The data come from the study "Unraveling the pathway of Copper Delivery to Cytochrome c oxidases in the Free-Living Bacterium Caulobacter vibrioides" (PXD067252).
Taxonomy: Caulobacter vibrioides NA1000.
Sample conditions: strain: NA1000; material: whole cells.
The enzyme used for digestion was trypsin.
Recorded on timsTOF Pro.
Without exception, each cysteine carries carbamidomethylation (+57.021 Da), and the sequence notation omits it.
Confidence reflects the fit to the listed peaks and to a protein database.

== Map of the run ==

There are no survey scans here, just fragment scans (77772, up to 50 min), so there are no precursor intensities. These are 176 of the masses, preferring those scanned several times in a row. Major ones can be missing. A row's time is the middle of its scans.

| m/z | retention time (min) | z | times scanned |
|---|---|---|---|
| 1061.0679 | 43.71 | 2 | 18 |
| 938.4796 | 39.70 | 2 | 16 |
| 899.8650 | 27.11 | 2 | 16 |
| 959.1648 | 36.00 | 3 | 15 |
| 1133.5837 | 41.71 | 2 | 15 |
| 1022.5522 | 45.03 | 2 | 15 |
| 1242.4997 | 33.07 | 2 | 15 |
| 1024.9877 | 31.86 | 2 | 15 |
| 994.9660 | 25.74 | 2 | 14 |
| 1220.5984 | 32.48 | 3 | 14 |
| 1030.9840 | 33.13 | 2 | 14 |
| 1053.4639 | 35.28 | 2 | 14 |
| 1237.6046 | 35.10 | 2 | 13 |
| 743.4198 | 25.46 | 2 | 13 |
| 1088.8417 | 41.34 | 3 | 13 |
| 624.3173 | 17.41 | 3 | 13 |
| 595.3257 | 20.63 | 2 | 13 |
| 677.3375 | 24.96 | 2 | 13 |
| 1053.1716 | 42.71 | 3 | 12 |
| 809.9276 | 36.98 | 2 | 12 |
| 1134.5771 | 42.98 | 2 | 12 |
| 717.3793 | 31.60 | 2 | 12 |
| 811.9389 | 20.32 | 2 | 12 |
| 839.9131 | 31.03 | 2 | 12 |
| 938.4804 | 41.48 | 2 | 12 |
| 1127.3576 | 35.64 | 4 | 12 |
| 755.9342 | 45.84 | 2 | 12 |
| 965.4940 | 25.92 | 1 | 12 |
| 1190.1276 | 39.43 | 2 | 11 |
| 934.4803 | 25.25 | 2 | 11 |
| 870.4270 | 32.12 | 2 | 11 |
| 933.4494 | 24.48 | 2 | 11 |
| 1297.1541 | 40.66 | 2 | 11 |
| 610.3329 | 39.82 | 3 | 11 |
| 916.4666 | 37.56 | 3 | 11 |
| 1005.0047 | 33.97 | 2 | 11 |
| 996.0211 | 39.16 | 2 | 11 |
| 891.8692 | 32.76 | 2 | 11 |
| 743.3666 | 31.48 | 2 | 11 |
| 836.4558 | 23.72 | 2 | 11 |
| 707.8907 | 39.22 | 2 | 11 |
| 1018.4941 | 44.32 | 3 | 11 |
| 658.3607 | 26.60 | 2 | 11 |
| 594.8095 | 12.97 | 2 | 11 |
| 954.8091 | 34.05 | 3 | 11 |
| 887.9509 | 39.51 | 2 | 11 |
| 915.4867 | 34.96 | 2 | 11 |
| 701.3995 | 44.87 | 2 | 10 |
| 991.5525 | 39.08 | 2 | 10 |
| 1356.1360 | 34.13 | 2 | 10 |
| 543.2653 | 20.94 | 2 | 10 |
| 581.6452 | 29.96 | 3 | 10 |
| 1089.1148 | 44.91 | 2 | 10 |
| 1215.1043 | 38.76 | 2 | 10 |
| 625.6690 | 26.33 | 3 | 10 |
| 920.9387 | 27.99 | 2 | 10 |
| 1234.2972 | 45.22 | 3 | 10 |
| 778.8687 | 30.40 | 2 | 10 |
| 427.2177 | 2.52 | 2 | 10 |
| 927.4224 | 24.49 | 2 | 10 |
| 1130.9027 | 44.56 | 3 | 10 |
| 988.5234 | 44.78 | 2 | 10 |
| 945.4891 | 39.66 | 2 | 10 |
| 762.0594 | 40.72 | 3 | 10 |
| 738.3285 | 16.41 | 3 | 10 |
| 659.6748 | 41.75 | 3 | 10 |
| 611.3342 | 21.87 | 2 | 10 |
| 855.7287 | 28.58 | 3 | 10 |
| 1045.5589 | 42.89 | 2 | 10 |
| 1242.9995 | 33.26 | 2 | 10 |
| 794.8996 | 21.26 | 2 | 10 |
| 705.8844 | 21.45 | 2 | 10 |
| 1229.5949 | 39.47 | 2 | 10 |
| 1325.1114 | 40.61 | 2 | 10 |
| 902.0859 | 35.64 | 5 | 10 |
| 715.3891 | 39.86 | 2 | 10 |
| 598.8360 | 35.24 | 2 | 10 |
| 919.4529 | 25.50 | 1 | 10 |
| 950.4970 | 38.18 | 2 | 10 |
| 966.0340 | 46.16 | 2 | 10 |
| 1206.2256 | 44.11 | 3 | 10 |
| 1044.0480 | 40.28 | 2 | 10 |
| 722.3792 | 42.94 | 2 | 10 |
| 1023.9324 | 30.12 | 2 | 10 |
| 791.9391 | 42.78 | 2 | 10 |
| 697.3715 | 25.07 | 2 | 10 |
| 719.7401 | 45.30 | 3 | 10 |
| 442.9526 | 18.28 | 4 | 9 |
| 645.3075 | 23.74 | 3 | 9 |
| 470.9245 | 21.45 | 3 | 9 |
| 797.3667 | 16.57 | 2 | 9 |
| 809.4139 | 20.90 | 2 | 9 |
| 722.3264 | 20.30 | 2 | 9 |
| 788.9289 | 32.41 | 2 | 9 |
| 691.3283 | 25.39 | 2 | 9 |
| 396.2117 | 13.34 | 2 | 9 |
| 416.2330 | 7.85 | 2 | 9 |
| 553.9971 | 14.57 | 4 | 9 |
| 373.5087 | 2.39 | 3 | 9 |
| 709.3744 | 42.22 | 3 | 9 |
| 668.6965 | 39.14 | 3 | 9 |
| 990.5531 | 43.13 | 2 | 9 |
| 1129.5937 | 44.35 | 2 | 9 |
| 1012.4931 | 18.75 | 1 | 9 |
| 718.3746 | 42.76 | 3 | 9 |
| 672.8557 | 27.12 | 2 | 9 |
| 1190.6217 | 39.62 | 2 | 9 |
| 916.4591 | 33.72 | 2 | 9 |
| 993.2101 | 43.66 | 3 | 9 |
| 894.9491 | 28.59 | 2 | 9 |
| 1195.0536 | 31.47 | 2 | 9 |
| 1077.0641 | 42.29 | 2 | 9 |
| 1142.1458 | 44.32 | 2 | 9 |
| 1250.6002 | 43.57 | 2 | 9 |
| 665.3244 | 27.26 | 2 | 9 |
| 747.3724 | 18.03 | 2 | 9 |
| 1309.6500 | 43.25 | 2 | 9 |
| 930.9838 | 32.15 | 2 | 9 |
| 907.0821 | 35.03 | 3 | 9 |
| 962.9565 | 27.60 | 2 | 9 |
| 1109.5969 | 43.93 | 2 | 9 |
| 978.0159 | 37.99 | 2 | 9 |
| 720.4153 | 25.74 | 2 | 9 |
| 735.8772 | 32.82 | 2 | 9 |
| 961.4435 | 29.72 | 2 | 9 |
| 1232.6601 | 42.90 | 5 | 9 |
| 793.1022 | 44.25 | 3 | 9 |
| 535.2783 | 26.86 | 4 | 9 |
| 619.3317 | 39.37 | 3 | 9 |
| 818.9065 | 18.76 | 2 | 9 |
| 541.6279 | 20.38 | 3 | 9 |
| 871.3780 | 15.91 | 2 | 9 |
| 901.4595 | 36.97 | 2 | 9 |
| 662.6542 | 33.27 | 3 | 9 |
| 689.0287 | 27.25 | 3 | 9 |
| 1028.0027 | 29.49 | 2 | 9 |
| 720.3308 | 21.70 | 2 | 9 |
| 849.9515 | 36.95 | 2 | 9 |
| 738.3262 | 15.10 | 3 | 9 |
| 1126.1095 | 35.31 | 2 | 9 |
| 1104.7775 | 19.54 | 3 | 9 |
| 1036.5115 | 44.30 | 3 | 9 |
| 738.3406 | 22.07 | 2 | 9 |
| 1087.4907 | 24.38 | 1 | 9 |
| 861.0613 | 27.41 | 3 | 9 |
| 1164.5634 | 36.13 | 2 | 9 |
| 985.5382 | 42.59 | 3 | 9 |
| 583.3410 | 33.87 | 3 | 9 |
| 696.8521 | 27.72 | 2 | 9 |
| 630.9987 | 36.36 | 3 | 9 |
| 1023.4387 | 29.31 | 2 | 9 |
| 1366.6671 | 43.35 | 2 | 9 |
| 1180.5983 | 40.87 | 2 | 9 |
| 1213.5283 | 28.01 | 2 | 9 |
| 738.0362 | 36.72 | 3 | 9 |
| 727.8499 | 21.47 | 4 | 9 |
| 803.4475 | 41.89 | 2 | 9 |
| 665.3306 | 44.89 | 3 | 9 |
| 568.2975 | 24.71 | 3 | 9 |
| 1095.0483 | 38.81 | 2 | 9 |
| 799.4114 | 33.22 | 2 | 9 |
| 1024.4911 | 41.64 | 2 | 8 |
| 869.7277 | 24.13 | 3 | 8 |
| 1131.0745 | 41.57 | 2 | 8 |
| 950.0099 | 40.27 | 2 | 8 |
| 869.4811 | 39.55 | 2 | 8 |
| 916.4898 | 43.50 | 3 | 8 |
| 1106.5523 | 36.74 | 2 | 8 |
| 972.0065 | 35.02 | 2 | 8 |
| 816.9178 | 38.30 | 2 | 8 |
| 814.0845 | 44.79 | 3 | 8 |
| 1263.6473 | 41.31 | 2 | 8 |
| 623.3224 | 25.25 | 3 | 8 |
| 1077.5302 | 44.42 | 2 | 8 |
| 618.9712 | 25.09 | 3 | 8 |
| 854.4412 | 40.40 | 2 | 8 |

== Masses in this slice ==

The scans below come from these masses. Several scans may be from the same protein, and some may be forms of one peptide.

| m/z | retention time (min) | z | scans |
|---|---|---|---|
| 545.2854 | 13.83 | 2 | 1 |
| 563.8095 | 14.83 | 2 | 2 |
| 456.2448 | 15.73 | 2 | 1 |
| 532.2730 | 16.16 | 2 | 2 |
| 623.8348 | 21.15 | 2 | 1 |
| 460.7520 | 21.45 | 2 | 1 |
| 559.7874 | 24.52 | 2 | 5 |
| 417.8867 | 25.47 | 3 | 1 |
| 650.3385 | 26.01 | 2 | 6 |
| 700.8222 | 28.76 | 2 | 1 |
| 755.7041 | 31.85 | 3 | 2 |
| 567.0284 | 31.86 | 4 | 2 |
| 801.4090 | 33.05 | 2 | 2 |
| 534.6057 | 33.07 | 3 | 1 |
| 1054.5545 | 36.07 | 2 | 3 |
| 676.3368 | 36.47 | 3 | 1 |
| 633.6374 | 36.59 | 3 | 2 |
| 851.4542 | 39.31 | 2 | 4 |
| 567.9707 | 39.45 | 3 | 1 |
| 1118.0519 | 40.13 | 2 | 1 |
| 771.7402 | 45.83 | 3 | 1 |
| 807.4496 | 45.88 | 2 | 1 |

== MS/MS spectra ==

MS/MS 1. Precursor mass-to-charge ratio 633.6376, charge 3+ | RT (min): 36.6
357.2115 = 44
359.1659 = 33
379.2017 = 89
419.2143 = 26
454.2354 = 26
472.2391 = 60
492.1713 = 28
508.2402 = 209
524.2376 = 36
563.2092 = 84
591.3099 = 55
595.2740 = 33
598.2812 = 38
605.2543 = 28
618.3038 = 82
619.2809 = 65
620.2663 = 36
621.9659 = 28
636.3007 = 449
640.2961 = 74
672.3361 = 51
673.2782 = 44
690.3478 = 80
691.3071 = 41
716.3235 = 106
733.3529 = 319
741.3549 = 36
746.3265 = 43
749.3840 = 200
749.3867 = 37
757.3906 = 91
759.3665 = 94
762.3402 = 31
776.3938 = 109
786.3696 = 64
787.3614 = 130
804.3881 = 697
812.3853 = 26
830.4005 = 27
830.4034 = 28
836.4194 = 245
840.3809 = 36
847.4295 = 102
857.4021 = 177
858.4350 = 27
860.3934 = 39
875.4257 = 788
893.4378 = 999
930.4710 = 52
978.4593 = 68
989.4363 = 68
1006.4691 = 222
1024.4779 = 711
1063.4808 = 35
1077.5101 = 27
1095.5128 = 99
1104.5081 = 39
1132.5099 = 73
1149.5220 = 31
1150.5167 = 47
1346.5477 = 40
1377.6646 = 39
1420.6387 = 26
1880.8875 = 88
Best match: LKDDFNAAMGSLQETMK (99%)
From: Chemoreceptor McpA (mcpA, Q00986)
Annotation: y3 = 379.20 | y4 = 508.24 | y5 = 636.30 | y6 = 749.39 | y7 = 836.42 | y8 = 893.44 | y9 = 1024.48 | y10 = 1095.51 | b3 = 357.21 | b4 = 472.24 | b6 = 733.35 | b7 = 804.39 | b8 = 875.43 | b9 = 1006.47 | b10 = 1063.48 | b11 = 1150.52 | y5-17 = 619.28 | y10-18 = 1077.51 | y11-17 = 1149.52 | b4-18 = 454.24 | b6-17 = 716.32 | b7-18 = 786.37 | b7-17 = 787.36 | b8-18 = 857.40 | b9-17 = 989.44 | b11-18 = 1132.51 | a7 = 776.39 | a8 = 847.43 | int DDFN = 492.17

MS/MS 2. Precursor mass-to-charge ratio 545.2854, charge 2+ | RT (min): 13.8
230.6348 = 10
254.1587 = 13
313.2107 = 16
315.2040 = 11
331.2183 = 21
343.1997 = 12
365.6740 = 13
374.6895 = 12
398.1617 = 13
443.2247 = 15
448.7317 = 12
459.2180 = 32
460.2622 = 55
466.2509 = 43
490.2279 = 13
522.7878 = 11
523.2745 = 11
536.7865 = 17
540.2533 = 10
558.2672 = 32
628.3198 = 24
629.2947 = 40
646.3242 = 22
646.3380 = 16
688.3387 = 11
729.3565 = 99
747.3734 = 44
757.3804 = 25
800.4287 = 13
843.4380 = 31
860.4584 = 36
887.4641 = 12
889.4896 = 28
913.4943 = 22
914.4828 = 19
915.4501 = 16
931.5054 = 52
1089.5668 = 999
Best match: SAALTADERR (99%)
From: Chemoreceptor McpA (mcpA, Q00986)
Annotation: y2 = 331.22 | y3 = 460.26 | y5 = 646.32 | y6 = 747.37 | y7 = 860.46 | y8 = 931.51 | y8^2+ = 466.25 | b4 = 343.20 | b9 = 915.45 | y2-18 = 313.21 | y4-17 = 558.27 | y5-18 = 628.32 | y5-17 = 629.29 | y6-18 = 729.36 | y6-17^2+ = 365.67 | y7-17 = 843.44 | y8-18 = 913.49 | a4 = 315.20 | parent = 1089.57

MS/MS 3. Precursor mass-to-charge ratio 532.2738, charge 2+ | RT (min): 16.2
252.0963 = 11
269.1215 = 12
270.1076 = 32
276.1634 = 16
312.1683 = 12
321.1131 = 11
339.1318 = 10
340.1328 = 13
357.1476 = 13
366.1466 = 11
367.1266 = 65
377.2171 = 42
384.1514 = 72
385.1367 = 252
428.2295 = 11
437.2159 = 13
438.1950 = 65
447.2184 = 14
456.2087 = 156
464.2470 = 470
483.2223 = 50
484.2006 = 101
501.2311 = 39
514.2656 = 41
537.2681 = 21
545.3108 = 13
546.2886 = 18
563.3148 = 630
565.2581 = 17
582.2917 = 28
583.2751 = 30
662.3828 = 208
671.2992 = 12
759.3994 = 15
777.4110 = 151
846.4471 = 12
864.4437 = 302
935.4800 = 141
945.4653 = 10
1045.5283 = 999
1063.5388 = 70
Best match: QASDVVSTTR (99%)
From: Chemoreceptor McpA (mcpA, Q00986)
Annotation: y2 = 276.16 | y3 = 377.22 | y4 = 464.25 | y5 = 563.31 | y6 = 662.38 | y7 = 777.41 | y8 = 864.44 | y9 = 935.48 | b5 = 501.23 | y4-17 = 447.22 | y5-17 = 546.29 | y7-18 = 759.40 | b3-18 = 269.12 | b3-17 = 270.11 | b4-18 = 384.15 | b4-17 = 385.14 | b5-18 = 483.22 | b5-17 = 484.20 | b6-18 = 582.29 | b6-17 = 583.28 | parent = 1063.54

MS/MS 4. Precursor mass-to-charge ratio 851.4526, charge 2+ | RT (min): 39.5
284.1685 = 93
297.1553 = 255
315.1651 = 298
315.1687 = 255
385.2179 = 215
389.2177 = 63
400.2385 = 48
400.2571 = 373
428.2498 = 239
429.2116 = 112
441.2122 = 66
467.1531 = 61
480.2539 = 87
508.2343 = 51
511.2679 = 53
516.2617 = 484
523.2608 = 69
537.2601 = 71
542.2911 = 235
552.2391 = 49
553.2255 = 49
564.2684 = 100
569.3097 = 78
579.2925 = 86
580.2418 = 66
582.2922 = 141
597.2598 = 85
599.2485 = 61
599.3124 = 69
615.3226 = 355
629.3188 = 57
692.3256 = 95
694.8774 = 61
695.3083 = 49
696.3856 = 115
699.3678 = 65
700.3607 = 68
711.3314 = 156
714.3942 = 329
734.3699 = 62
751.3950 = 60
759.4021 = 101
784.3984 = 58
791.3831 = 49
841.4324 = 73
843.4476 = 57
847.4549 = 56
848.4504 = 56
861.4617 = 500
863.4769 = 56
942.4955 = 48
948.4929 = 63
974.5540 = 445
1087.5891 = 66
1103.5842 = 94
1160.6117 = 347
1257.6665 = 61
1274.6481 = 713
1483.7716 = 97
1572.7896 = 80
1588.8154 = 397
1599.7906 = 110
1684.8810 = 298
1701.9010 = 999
Best match: ISNINGELFVVMTHK (99%)
From: Chemoreceptor McpA (mcpA, Q00986)
Annotation: y2 = 284.17 | y3 = 385.22 | y4 = 516.26 | y5 = 615.32 | y6 = 714.39 | y7 = 861.46 | y8 = 974.55 | y9 = 1103.58 | y10 = 1160.61 | y11 = 1274.65 | y13^2+ = 751.40 | y14 = 1588.82 | b3 = 315.17 | b4 = 428.25 | b5 = 542.29 | b6 = 599.31 | b8 = 841.43 | b10 = 1087.59 | y6-18 = 696.39 | y7-18 = 843.45 | y11-17^2+ = 629.32 | y13-18 = 1483.77 | b3-18 = 297.16 | b6-17 = 582.29 | b7-17 = 711.33 | a4 = 400.26 | parent = 1701.90

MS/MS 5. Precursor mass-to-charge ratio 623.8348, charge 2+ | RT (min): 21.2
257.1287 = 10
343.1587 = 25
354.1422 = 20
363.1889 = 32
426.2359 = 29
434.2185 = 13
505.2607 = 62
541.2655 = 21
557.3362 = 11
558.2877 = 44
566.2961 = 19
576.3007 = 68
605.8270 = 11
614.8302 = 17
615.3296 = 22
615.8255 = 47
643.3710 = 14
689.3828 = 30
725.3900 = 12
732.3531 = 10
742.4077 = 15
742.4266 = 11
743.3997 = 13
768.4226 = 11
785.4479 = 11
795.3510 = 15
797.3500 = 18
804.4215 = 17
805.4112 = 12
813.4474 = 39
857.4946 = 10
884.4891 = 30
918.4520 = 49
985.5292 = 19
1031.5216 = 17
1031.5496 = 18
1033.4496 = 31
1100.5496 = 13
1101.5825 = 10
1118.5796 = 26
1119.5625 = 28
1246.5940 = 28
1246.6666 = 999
Best match: KSINDIAAATDK (99%)
From: Chemoreceptor McpA (mcpA, Q00986)
Annotation: y3 = 363.19 | y4 = 434.22 | y5 = 505.26 | y6 = 576.30 | y7 = 689.38 | y8 = 804.42 | y9 = 918.45 | y10 = 1031.55 | y11 = 1118.58 | b5 = 558.29 | b7 = 742.41 | b8 = 813.45 | b9 = 884.49 | b10 = 985.53 | b11 = 1100.55 | b4-17 = 426.24 | b5-17 = 541.27 | b7-17 = 725.39 | a8 = 785.45 | parent-18^2+ = 614.83 | parent-17^2+ = 615.33 | parent = 1246.67 | int IND = 343.16

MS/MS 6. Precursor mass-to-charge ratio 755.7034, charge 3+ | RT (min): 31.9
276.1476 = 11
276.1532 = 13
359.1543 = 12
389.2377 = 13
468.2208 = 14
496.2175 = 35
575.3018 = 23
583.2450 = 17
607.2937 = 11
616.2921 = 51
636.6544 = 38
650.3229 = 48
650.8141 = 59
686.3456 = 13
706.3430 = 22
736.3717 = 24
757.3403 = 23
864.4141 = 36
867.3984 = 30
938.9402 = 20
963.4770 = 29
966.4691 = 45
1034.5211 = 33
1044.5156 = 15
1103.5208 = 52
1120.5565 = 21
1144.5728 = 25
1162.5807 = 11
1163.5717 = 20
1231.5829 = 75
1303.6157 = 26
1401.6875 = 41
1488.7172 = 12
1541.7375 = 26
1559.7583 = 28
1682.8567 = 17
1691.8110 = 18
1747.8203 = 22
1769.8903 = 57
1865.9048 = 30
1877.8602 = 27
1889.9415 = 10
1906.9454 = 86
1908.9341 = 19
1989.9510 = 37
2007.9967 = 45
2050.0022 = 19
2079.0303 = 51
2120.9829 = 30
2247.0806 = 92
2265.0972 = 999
Best match: GEATHSGQVVHQAVSAMGEIEK (99%)
From: Chemoreceptor McpA (mcpA, Q00986)
Annotation: y2 = 276.15 | y3 = 389.24 | y5 = 575.30 | y6 = 706.34 | y8 = 864.41 | y9 = 963.48 | y10 = 1034.52 | y11 = 1162.58 | y12^2+ = 650.32 | y16 = 1682.86 | y17 = 1769.89 | y18 = 1906.95 | y19 = 2008.00 | y20 = 2079.03 | b4 = 359.15 | b5 = 496.22 | b6 = 583.25 | b9 = 867.40 | b10 = 966.47 | b11 = 1103.52 | b12 = 1231.58 | b12^2+ = 616.29 | b14 = 1401.69 | b15 = 1488.72 | b16 = 1559.76 | b18 = 1747.82 | b19^2+ = 938.94 | b20 = 1989.95 | y11-18 = 1144.57 | y18-17 = 1889.94 | b12-18^2+ = 607.29 | b16-18 = 1541.74 | a5 = 468.22 | parent = 2265.10

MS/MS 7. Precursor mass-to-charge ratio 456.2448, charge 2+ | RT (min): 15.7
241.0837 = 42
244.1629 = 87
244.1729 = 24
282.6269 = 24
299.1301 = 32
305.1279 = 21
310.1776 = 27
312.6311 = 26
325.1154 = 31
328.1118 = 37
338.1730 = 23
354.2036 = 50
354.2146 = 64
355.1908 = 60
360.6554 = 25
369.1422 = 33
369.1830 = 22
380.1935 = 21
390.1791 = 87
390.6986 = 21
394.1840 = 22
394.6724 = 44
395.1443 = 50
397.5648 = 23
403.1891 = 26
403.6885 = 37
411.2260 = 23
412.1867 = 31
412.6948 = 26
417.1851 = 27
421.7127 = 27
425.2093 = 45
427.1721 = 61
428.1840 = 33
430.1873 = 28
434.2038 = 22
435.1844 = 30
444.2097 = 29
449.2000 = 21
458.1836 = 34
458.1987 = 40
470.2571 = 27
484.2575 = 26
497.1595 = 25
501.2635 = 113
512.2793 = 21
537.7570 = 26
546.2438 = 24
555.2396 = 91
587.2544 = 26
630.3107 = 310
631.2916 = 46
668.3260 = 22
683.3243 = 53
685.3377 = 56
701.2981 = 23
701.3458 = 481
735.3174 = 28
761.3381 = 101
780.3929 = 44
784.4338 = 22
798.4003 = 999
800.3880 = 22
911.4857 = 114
Best match: LPAEEQPK (99%)
From: Chemoreceptor McpA (mcpA, Q00986)
Annotation: y2 = 244.16 | y4 = 501.26 | y5 = 630.31 | y6 = 701.35 | y7 = 798.40 | b4 = 411.23 | b6 = 668.33 | y3-18 = 354.21 | y7-18 = 780.39 | y7-18^2+ = 390.70 | parent = 911.49 | int PAEEQ = 555.24

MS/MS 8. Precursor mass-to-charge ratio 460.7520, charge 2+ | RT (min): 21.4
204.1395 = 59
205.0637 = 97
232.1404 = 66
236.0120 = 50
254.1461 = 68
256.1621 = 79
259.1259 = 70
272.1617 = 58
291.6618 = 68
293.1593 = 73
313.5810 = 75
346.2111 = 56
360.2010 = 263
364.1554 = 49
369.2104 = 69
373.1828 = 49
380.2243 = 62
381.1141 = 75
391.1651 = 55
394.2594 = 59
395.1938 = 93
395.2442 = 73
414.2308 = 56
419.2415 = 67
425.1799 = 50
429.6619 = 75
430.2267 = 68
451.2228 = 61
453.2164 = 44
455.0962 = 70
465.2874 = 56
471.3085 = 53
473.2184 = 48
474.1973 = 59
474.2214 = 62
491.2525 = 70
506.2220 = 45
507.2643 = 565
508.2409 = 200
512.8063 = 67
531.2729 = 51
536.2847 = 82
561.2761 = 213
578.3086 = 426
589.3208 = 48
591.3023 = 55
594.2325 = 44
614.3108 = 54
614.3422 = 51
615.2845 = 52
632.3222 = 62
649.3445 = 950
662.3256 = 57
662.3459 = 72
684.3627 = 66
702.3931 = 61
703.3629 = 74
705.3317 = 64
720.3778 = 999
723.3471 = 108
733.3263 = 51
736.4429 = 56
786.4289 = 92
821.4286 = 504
Best match: VTAAAFGQR (99%)
From: Ribosomal RNA small subunit methyltransferase A (rsmA, Q9A7N5)
Annotation: y3 = 360.20 | y4 = 507.26 | y5 = 578.31 | y6 = 649.34 | y7 = 720.38 | y8 = 821.43 | b3 = 272.16 | b5 = 414.23 | y5-17 = 561.28 | y6-17 = 632.32 | y7-17 = 703.36 | b3-18 = 254.15

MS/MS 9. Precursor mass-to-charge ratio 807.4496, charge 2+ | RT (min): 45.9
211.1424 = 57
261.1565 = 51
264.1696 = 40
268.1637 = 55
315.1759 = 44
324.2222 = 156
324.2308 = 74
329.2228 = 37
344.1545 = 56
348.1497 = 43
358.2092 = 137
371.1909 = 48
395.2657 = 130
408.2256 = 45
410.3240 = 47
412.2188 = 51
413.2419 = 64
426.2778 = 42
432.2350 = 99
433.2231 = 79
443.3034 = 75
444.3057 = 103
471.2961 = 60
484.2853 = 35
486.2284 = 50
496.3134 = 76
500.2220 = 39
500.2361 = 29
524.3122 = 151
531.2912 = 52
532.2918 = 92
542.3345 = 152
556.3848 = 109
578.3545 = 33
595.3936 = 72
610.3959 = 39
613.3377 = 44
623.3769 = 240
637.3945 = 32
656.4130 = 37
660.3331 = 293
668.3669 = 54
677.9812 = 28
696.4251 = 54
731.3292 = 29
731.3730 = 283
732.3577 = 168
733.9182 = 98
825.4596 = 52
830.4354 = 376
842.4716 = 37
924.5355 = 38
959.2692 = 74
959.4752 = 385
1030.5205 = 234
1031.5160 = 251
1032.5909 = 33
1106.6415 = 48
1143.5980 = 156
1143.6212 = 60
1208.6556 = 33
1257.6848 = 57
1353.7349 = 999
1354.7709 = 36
Best match: FLPLLAEVAEVAEGR (99%)
From: Ribosomal RNA small subunit methyltransferase A (rsmA, Q9A7N5)
Annotation: y5 = 531.29 | y6 = 660.33 | y7 = 731.37 | y8 = 830.44 | y9 = 959.48 | y10 = 1030.52 | y11 = 1143.60 | y13 = 1353.73 | y14^2+ = 733.92 | b2 = 261.16 | b3 = 358.21 | b4 = 471.30 | y3-17 = 344.15 | y13-18^2+ = 668.37 | b6-18 = 637.39 | a4 = 443.30 | int LP = 211.14 | int AEVA = 371.19 | int PLLA = 395.27 | int LAEV = 413.24 | int PLLAEV = 623.38 | y10 M+1 = 1031.52

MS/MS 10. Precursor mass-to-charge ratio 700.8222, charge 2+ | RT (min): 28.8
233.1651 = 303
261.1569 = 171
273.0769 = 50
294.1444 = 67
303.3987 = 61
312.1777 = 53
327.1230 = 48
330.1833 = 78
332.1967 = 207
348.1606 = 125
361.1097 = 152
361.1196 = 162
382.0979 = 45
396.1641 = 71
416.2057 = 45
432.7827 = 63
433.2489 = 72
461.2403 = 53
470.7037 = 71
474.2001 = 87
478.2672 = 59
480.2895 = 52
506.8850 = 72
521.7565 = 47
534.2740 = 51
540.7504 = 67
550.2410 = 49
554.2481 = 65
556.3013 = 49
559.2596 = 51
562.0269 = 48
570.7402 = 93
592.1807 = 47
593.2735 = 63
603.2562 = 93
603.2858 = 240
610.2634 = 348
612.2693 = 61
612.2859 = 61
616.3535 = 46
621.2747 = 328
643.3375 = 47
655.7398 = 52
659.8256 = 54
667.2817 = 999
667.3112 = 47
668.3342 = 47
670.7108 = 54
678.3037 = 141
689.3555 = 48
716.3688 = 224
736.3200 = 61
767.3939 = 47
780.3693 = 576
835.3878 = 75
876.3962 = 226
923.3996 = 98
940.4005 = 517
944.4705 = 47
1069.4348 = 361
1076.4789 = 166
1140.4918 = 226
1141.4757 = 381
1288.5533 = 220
Best match: IFAECLGGGM(+15.99)SSR (99%)
From: Zinc protease (CCNA_03509, A0A0H3CBS2)
Annotation: y6 = 610.26 | y7 = 667.28 | y8 = 780.37 | y9 = 940.40 | y9^2+ = 470.70 | y10 = 1069.43 | y11 = 1140.49 | y11^2+ = 570.74 | b2 = 261.16 | b3 = 332.20 | b4 = 461.24 | b5 = 621.27 | y7-64 = 603.29 | y8-64 = 716.37 | y9-64 = 876.40 | y11-64 = 1076.48 | b5-18 = 603.26 | a2 = 233.17 | a4 = 433.25 | a5 = 593.27 | int AEC = 361.12 | int AECL = 474.20

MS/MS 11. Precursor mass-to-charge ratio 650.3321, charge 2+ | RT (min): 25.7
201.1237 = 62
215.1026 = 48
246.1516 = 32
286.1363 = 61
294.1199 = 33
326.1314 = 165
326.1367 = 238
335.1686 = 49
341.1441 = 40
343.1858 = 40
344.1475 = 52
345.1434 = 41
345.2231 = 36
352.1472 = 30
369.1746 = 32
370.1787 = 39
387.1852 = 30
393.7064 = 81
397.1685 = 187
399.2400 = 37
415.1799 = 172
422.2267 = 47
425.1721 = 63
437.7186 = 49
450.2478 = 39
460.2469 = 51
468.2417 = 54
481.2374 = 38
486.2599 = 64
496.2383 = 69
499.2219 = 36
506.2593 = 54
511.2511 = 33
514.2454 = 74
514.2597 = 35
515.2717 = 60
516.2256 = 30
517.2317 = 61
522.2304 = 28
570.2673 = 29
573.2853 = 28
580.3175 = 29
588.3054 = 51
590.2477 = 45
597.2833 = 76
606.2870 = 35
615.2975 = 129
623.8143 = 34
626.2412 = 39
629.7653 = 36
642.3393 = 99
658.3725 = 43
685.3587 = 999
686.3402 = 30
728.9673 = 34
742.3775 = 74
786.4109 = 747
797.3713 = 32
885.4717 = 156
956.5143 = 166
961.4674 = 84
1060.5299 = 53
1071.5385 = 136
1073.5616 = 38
Best match: EVDAVTPQDVAR (99%)
From: Zinc protease (CCNA_03509, A0A0H3CBS2)
Annotation: y2 = 246.15 | y3 = 345.22 | y4 = 460.25 | y5 = 588.31 | y6 = 685.36 | y6^2+ = 343.19 | y7 = 786.41 | y7^2+ = 393.71 | y8 = 885.47 | y9 = 956.51 | y10 = 1071.54 | b3 = 344.15 | b4 = 415.18 | b5 = 514.25 | b6 = 615.30 | b3-18 = 326.14 | b4-18 = 397.17 | b5-18 = 496.24 | b6-18 = 597.28 | a2 = 201.12 | a4 = 387.19 | int VD = 215.10 | int VDA = 286.14 | int PQD = 341.14 | int PQDVA = 511.25

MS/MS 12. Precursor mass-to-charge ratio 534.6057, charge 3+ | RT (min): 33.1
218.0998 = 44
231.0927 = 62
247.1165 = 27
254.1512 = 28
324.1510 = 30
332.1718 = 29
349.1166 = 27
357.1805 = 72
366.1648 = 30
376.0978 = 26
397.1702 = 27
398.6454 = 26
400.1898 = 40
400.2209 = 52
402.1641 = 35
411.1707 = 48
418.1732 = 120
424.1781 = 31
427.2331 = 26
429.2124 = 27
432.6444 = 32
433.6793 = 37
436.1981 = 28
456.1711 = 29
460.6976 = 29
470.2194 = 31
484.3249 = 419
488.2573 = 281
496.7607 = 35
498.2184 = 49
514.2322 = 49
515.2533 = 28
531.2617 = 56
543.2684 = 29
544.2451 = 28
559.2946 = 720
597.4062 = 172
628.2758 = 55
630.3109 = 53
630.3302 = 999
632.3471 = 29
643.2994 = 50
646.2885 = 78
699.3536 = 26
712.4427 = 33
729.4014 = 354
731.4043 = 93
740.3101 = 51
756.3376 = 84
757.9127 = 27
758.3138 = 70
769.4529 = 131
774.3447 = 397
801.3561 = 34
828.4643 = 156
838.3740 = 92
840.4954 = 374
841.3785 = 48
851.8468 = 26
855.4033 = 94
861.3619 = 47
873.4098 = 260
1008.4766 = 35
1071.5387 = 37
Best match: MTGQLDQVVAAANQR (99%)
From: Chemoreceptor McpA (mcpA, Q00986)
Annotation: y4 = 488.26 | y5 = 559.29 | y6 = 630.33 | y7 = 729.40 | y8 = 828.46 | y10 = 1071.54 | b4 = 418.17 | b5 = 531.26 | b6 = 646.29 | b7 = 774.34 | b8 = 873.41 | y3-17 = 400.19 | b5-17 = 514.23 | b6-18 = 628.28 | b7-18 = 756.34 | b8-18 = 855.40 | int TGQL = 400.22

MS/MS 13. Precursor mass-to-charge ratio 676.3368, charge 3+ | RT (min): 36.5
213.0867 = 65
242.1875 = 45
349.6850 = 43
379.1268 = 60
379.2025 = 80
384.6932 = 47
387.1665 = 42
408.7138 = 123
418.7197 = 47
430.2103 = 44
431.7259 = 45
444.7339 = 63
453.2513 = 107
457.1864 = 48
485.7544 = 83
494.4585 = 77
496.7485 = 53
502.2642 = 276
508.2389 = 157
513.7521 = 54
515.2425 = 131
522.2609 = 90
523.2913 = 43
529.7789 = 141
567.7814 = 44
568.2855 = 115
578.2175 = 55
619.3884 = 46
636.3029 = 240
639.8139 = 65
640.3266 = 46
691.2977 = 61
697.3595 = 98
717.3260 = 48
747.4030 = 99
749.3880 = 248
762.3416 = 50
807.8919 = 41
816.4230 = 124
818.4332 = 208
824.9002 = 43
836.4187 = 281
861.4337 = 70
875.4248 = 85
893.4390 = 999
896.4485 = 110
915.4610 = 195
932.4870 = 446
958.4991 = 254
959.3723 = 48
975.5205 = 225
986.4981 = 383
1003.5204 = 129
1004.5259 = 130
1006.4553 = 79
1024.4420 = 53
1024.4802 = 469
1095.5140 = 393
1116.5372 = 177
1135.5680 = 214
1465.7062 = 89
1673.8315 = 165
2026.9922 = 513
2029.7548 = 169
Compared with scan 1, the neutral mass is about 128.10 Da heavier. Recurring here: that scan's y3, y4, y5, y6, y7, y8, y9 and y10. Shifted by that mass: scan 1's b6 to 861.43 (b7 here), b7 to 932.49 (b8 here), b8 to 1003.52 (b9 here).
Best match: KLKDDFNAAMGSLQETMK (99%)
From: Chemoreceptor McpA (mcpA, Q00986)
Annotation: y3 = 379.20 | y4 = 508.24 | y5 = 636.30 | y6 = 749.39 | y7 = 836.42 | y7^2+ = 418.72 | y8 = 893.44 | y9 = 1024.48 | y10 = 1095.51 | b2 = 242.19 | b6 = 747.40 | b7 = 861.43 | b8 = 932.49 | b9 = 1003.52 | b9^2+ = 502.26 | b10^2+ = 567.78 | b12^2+ = 639.81 | b15^2+ = 824.90 | b16^2+ = 875.42 | y9-18 = 1006.46 | b8-17 = 915.46 | b9-17 = 986.50 | b10-18 = 1116.54 | a9 = 975.52 | parent = 2026.99 | b9 M+1 = 1004.53

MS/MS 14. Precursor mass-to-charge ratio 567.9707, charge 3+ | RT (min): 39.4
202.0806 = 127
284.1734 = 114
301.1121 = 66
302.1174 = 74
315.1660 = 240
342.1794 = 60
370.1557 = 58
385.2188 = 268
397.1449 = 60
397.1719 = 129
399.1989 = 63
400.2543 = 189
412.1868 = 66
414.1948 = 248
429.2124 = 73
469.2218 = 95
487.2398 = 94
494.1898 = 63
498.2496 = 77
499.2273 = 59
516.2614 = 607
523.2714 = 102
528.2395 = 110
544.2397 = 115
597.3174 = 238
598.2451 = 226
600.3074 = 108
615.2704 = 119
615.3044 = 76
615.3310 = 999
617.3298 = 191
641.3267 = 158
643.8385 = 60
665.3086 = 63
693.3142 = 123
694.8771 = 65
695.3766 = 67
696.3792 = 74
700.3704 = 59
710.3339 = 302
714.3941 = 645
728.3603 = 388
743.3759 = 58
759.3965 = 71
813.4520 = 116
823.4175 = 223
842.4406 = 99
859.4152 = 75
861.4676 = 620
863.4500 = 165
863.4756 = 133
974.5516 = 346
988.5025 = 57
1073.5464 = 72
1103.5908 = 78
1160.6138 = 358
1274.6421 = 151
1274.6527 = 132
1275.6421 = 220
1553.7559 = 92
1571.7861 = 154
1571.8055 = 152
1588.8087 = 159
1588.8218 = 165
Same neutral mass as scan 4, in a different charge state and at about the same time. Recurring here: scan 4's y5, y6, y7, y8, y9, y10, y11 and y14.
Best match: ISNINGELFVVMTHK (99%)
From: Chemoreceptor McpA (mcpA, Q00986)
Annotation: y2 = 284.17 | y3 = 385.22 | y4 = 516.26 | y5 = 615.33 | y6 = 714.39 | y7 = 861.47 | y8 = 974.55 | y9 = 1103.59 | y10 = 1160.61 | y11 = 1274.65 | y14 = 1588.81 | b3 = 315.17 | b7 = 728.36 | b9 = 988.50 | y4-18 = 498.25 | y4-17 = 499.23 | y5-18 = 597.32 | y6-18 = 696.38 | y14-17 = 1571.79 | b7-18 = 710.33 | b8-18 = 823.42 | int SN = 202.08 | int NGE = 301.11 | int NIN = 342.18 | int MTH = 370.16 | int NING = 399.20 | int SNIN = 429.21 | int VMTH = 469.22

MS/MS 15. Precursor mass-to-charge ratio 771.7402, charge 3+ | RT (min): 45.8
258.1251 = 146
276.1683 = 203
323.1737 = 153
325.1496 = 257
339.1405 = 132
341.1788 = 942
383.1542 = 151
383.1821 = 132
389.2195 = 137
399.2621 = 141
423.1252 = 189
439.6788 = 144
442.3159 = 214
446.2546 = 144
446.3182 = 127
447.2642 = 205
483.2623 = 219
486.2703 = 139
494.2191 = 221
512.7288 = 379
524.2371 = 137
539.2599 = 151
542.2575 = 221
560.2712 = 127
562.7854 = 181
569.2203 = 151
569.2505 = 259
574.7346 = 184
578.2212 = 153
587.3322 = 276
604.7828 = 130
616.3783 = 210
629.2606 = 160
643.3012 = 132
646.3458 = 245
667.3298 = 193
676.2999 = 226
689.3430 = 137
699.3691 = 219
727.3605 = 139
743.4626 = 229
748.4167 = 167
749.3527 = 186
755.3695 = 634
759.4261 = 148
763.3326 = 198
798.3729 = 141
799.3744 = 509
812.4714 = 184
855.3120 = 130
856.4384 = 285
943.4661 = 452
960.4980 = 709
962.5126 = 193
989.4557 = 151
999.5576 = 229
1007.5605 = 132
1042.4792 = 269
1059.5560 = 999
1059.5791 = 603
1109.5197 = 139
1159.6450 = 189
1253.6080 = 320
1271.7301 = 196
Best match: EAAAAAAAQEASLVVSNLAEGLEK (90%)
From: Chemoreceptor McpA (mcpA, Q00986)
Annotation: y4 = 446.25 | y6 = 646.35 | y7 = 759.43 | y9 = 960.50 | y10 = 1059.58 | y12 = 1271.73 | b9 = 755.37 | b12 = 1042.48 | y8-17 = 856.44 | y9-17 = 943.47 | b4-18 = 325.15 | int SLVV = 399.26

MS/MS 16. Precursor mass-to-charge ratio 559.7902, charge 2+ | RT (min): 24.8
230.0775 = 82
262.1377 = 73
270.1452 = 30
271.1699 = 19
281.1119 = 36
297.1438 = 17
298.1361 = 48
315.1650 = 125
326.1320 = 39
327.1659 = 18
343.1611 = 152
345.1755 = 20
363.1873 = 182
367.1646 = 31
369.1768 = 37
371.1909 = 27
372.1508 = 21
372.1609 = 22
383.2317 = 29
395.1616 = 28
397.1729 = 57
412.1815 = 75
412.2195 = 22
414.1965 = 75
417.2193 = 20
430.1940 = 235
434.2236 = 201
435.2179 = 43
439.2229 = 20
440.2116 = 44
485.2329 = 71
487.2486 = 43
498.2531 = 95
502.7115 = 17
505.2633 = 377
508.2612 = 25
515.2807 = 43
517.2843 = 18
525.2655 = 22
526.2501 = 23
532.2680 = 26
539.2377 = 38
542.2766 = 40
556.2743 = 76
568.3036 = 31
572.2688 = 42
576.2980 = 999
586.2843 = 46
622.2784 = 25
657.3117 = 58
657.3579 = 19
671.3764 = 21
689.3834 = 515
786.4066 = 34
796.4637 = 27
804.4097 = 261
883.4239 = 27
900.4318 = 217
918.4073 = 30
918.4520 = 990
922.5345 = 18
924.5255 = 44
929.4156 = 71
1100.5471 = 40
Compared with scan 5, the neutral mass is about 128.09 Da lighter. Shared peaks include that scan's y3, y4, y5, y6, y7, y8 and y9. Shifted by that mass: scan 5's b5 to 430.19 (b4 here).
Best match: SINDIAAATDK (99%)
From: Chemoreceptor McpA (mcpA, Q00986)
Annotation: y2 = 262.14 | y3 = 363.19 | y4 = 434.22 | y5 = 505.26 | y6 = 576.30 | y7 = 689.38 | y8 = 804.41 | y9 = 918.45 | b3 = 315.17 | b4 = 430.19 | y3-18 = 345.18 | y5-18 = 487.25 | y7-18 = 671.38 | y8-18 = 786.41 | b3-17 = 298.14 | b4-18 = 412.18 | b5-18 = 525.27 | b5-17 = 526.25 | int ND = 230.08 | int IND = 343.16 | int DIAA = 371.19 | int NDIA = 414.20

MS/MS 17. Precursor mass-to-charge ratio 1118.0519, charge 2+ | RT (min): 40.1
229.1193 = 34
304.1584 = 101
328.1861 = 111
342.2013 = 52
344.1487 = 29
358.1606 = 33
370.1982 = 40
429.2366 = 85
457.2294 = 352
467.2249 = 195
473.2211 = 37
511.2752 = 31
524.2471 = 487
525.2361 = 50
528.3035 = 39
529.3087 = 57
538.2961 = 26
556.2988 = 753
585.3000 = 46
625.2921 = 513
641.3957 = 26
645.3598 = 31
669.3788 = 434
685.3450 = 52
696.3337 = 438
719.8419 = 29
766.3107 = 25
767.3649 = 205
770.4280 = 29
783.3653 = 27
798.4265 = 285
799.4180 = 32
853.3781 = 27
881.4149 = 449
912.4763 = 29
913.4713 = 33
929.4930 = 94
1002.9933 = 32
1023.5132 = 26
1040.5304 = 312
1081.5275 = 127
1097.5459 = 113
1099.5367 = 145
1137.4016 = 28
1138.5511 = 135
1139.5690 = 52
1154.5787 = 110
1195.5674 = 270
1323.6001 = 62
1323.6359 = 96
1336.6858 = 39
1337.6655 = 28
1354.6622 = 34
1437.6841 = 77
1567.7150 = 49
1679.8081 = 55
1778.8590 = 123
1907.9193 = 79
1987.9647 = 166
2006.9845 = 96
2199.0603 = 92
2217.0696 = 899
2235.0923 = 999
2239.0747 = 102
Best match: DIVEVIENQGGSINAATGYER (99%)
From: Zinc protease (CCNA_03509, A0A0H3CBS2)
Annotation: y2 = 304.16 | y3 = 467.22 | y4 = 524.25 | y5 = 625.29 | y6 = 696.33 | y7 = 767.36 | y8 = 881.41 | y10 = 1081.53 | y11 = 1138.55 | y12 = 1195.57 | y13 = 1323.64 | y14 = 1437.68 | y16 = 1679.81 | y17 = 1778.86 | y18 = 1907.92 | y19 = 2006.98 | b2 = 229.12 | b3 = 328.19 | b4 = 457.23 | b5 = 556.30 | b6 = 669.38 | b7 = 798.43 | b8 = 912.48 | b9 = 1040.53 | b10 = 1097.55 | b11 = 1154.58 | b13 = 1354.66 | b5-18 = 538.30 | b9-17 = 1023.51 | b13-18 = 1336.69 | b13-17 = 1337.67 | a4 = 429.24 | a5 = 528.30 | a7 = 770.43 | parent = 2235.09 | int IVE = 342.20

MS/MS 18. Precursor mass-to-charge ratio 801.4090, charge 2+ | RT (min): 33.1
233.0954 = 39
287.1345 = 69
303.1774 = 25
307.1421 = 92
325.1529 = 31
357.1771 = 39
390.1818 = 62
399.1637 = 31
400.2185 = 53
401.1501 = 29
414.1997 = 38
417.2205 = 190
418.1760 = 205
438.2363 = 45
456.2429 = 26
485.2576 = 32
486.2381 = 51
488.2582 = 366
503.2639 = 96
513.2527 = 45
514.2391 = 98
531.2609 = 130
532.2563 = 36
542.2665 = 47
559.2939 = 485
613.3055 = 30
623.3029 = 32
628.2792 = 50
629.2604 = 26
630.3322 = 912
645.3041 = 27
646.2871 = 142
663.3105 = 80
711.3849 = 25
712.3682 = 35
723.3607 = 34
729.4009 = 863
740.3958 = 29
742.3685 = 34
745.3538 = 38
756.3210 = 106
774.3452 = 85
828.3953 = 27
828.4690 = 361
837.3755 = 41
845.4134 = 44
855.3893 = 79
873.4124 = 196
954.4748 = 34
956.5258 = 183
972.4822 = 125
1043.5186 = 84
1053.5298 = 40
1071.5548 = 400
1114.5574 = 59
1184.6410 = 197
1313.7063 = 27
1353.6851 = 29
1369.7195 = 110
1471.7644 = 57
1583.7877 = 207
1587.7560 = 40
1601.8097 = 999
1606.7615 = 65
The same neutral mass as scan 12, at another charge and at about the same time. The peaks in common include scan 12's b7, b8, y4, y5, y6, y7, y8 and y10.
Best match: MTGQLDQVVAAANQR (99%)
From: Chemoreceptor McpA (mcpA, Q00986)
Annotation: y2 = 303.18 | y3 = 417.22 | y4 = 488.26 | y5 = 559.29 | y6 = 630.33 | y7 = 729.40 | y8 = 828.47 | y9 = 956.53 | y10 = 1071.55 | y11 = 1184.64 | y13 = 1369.72 | b2 = 233.10 | b4 = 418.18 | b5 = 531.26 | b6 = 646.29 | b7 = 774.35 | b8 = 873.41 | b9 = 972.48 | b10 = 1043.52 | b11 = 1114.56 | y5-17 = 542.27 | y6-17 = 613.31 | y7-17 = 712.37 | b4-17 = 401.15 | b5-18 = 513.25 | b6-18 = 628.28 | b6-17 = 629.26 | b9-18 = 954.47 | a4 = 390.18 | a5 = 503.26 | a8 = 845.41 | parent = 1601.81 | int TGQ = 287.13 | int QLD = 357.18 | int TGQL = 400.22 | int GQLD = 414.20 | int LDQV = 456.24

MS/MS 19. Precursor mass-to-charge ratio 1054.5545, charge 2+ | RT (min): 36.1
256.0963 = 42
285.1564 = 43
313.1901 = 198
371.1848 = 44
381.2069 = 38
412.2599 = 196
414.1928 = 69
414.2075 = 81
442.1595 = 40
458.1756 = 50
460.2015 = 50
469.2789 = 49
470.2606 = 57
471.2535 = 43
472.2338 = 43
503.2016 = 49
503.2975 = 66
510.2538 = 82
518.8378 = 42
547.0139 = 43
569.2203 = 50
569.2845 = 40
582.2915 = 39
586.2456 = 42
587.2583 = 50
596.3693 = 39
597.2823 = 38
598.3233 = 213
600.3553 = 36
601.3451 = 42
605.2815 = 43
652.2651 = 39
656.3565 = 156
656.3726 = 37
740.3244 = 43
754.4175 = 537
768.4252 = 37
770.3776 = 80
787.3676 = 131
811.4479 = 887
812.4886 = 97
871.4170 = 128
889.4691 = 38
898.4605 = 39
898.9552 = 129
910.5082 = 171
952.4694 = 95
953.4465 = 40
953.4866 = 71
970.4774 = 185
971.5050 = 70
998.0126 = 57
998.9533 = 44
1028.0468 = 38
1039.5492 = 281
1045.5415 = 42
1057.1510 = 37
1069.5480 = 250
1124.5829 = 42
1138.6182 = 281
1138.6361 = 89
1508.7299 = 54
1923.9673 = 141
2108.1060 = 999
Best match: LAQVGEGDTVVEVGPGPGGLTR (99%)
From: Ribosomal RNA small subunit methyltransferase A (rsmA, Q9A7N5)
Annotation: y5 = 503.30 | y6 = 600.36 | y8 = 754.42 | y9 = 811.45 | y10 = 910.51 | y11 = 1039.55 | y12 = 1138.62 | y19^2+ = 898.46 | y20 = 1923.97 | y21^2+ = 998.01 | b3 = 313.19 | b4 = 412.26 | b5 = 469.28 | b6 = 598.32 | b8 = 770.38 | b9 = 871.42 | b10 = 970.48 | b11 = 1069.55 | b16 = 1508.73 | y19-18^2+ = 889.47 | y20-18^2+ = 953.49 | b10-18 = 952.47 | b10-17 = 953.45 | parent-18^2+ = 1045.54 | parent = 2108.11 | int QVG = 285.16

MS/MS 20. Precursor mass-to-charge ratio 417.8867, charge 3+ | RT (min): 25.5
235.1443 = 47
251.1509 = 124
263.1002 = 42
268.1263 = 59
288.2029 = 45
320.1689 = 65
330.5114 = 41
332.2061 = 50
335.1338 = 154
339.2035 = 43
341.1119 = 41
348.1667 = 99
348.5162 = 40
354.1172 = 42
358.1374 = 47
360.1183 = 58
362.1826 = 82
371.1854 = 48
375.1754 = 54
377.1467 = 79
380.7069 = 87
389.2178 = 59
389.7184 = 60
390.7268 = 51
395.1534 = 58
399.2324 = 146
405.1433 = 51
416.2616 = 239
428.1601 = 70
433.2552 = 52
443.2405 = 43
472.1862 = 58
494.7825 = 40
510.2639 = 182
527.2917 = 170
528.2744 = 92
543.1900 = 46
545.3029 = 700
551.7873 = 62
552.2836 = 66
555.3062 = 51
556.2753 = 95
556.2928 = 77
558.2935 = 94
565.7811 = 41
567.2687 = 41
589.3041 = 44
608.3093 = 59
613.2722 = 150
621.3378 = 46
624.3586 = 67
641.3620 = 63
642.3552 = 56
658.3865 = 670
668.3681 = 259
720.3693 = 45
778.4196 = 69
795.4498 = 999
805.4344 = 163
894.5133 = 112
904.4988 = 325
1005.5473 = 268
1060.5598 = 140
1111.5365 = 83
Best match: DNQVHLEQLR (99%)
From: Chemoreceptor McpA (mcpA, Q00986)
Annotation: y2 = 288.20 | y3 = 416.26 | y4 = 545.30 | y5 = 658.39 | y6 = 795.45 | y7 = 894.51 | b3 = 358.14 | y3-17 = 399.23 | y4-18 = 527.29 | y4-17 = 528.27 | y5-17 = 641.36 | y6-17 = 778.42 | y6-18^2+ = 389.22 | y6-17^2+ = 389.72 | y8-17 = 1005.55 | b3-17 = 341.11 | int HL = 251.15

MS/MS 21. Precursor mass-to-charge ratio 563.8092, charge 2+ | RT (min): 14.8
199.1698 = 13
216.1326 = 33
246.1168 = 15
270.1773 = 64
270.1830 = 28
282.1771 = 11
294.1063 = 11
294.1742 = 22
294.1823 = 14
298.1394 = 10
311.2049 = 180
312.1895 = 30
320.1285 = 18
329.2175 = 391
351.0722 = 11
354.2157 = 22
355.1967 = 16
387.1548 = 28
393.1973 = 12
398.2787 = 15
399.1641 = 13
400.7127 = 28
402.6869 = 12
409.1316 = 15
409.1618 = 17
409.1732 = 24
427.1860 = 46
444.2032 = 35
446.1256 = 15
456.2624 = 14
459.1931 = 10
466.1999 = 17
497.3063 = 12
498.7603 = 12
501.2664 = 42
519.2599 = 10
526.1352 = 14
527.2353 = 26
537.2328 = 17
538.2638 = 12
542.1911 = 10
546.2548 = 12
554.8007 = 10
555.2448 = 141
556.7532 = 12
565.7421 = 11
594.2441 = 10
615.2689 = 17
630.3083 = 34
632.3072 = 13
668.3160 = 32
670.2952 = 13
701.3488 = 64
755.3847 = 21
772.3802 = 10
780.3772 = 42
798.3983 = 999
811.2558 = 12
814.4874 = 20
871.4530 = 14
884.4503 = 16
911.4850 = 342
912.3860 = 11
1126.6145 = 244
Against scan 7, this peptide measures about 215.13 Da heavier. Recurring here: that scan's y4, y5, y6 and y7.
Best match: SKLPAEEQPK (99%)
From: Chemoreceptor McpA (mcpA, Q00986)
Annotation: y4 = 501.27 | y5 = 630.31 | y6 = 701.35 | y7 = 798.40 | y8 = 911.49 | b2 = 216.13 | b3 = 329.22 | b5 = 497.31 | b7 = 755.38 | y3-18 = 354.22 | y3-17 = 355.20 | y7-18 = 780.38 | b3-18 = 311.20 | b3-17 = 312.19 | parent-18^2+ = 554.80 | parent = 1126.61 | int PAE = 298.14

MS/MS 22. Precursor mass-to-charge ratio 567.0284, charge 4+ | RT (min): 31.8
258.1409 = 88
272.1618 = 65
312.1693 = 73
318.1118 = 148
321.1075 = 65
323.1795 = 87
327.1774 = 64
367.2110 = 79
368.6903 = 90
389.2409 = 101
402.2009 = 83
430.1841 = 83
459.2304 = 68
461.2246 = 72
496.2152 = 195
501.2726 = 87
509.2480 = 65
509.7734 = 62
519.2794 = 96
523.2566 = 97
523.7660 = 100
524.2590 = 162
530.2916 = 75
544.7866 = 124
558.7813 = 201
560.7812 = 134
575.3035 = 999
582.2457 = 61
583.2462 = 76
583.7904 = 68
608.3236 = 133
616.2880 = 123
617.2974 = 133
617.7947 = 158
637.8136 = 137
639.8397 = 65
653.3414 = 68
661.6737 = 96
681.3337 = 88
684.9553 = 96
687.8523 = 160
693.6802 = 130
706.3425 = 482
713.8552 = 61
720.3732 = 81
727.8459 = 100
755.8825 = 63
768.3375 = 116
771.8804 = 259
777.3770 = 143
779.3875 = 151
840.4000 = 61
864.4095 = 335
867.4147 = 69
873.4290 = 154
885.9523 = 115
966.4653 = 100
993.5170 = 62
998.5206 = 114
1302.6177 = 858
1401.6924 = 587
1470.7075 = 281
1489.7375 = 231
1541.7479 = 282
Same neutral mass as scan 6, in a different charge state and at about the same time. The peaks in common include scan 6's b6, b10, b12^2+, b14, y3, y5, y6 and y8.
Best match: GEATHSGQVVHQAVSAMGEIEK (99%)
From: Chemoreceptor McpA (mcpA, Q00986)
Annotation: y3 = 389.24 | y5 = 575.30 | y6 = 706.34 | y7 = 777.38 | y8 = 864.41 | y20^3+ = 693.68 | b5 = 496.22 | b6 = 583.25 | b10 = 966.47 | b12^2+ = 616.29 | b13 = 1302.62 | b14 = 1401.69 | y2-18 = 258.14 | y10-17^2+ = 509.25 | b15-18 = 1470.71 | b16-18 = 1541.75 | int MGE = 318.11

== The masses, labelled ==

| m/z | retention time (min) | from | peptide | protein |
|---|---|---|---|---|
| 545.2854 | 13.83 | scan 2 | SAALTADERR | mcpA |
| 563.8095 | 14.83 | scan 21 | SKLPAEEQPK | mcpA |
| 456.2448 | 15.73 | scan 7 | LPAEEQPK | mcpA |
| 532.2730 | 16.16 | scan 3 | QASDVVSTTR | mcpA |
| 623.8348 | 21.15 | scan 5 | KSINDIAAATDK | mcpA |
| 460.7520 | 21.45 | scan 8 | VTAAAFGQR | rsmA |
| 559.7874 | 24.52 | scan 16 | SINDIAAATDK | mcpA |
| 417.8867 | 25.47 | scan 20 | DNQVHLEQLR | mcpA |
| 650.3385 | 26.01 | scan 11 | EVDAVTPQDVAR | Zinc protease (A0A0H3CBS2) |
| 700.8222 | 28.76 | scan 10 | IFAECLGGGM(+15.99)SSR | Zinc protease (A0A0H3CBS2) |
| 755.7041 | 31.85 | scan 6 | GEATHSGQVVHQAVSAMGEIEK | mcpA |
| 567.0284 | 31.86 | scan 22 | GEATHSGQVVHQAVSAMGEIEK | mcpA |
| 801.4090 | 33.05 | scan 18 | MTGQLDQVVAAANQR | mcpA |
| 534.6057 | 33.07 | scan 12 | MTGQLDQVVAAANQR | mcpA |
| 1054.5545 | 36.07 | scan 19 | LAQVGEGDTVVEVGPGPGGLTR | rsmA |
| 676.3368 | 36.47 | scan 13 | KLKDDFNAAMGSLQETMK | mcpA |
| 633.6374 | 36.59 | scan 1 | LKDDFNAAMGSLQETMK | mcpA |
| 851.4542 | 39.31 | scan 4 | ISNINGELFVVMTHK | mcpA |
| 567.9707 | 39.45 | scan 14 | ISNINGELFVVMTHK | mcpA |
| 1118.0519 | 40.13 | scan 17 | DIVEVIENQGGSINAATGYER | Zinc protease (A0A0H3CBS2) |
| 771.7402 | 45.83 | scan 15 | EAAAAAAAQEASLVVSNLAEGLEK | mcpA |
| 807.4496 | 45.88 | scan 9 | FLPLLAEVAEVAEGR | rsmA |

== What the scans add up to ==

- Scans 1, 2, 3, 4, 5, 6, 7, 12, 13, 14, 15, 16, 18, 20, 21 and 22: 13 peptides of Chemoreceptor McpA (mcpA, Q00986). These scans cover residues 65-79, 111-120, 163-177, 220-231, 262-271, 277-286, 289-312, 332-349 and 406-437 of its 657 residues.
- Scans 8, 9 and 19: 3 peptides of Ribosomal RNA small subunit methyltransferase A (rsmA, Q9A7N5). These scans cover residues 23-44, 62-76 and 201-209 of its 258 residues.
- Scans 10, 11 and 17: 3 peptides of Zinc protease (CCNA_03509, A0A0H3CBS2). These scans cover residues 64-84, 258-270 and 376-387 of its 423 residues.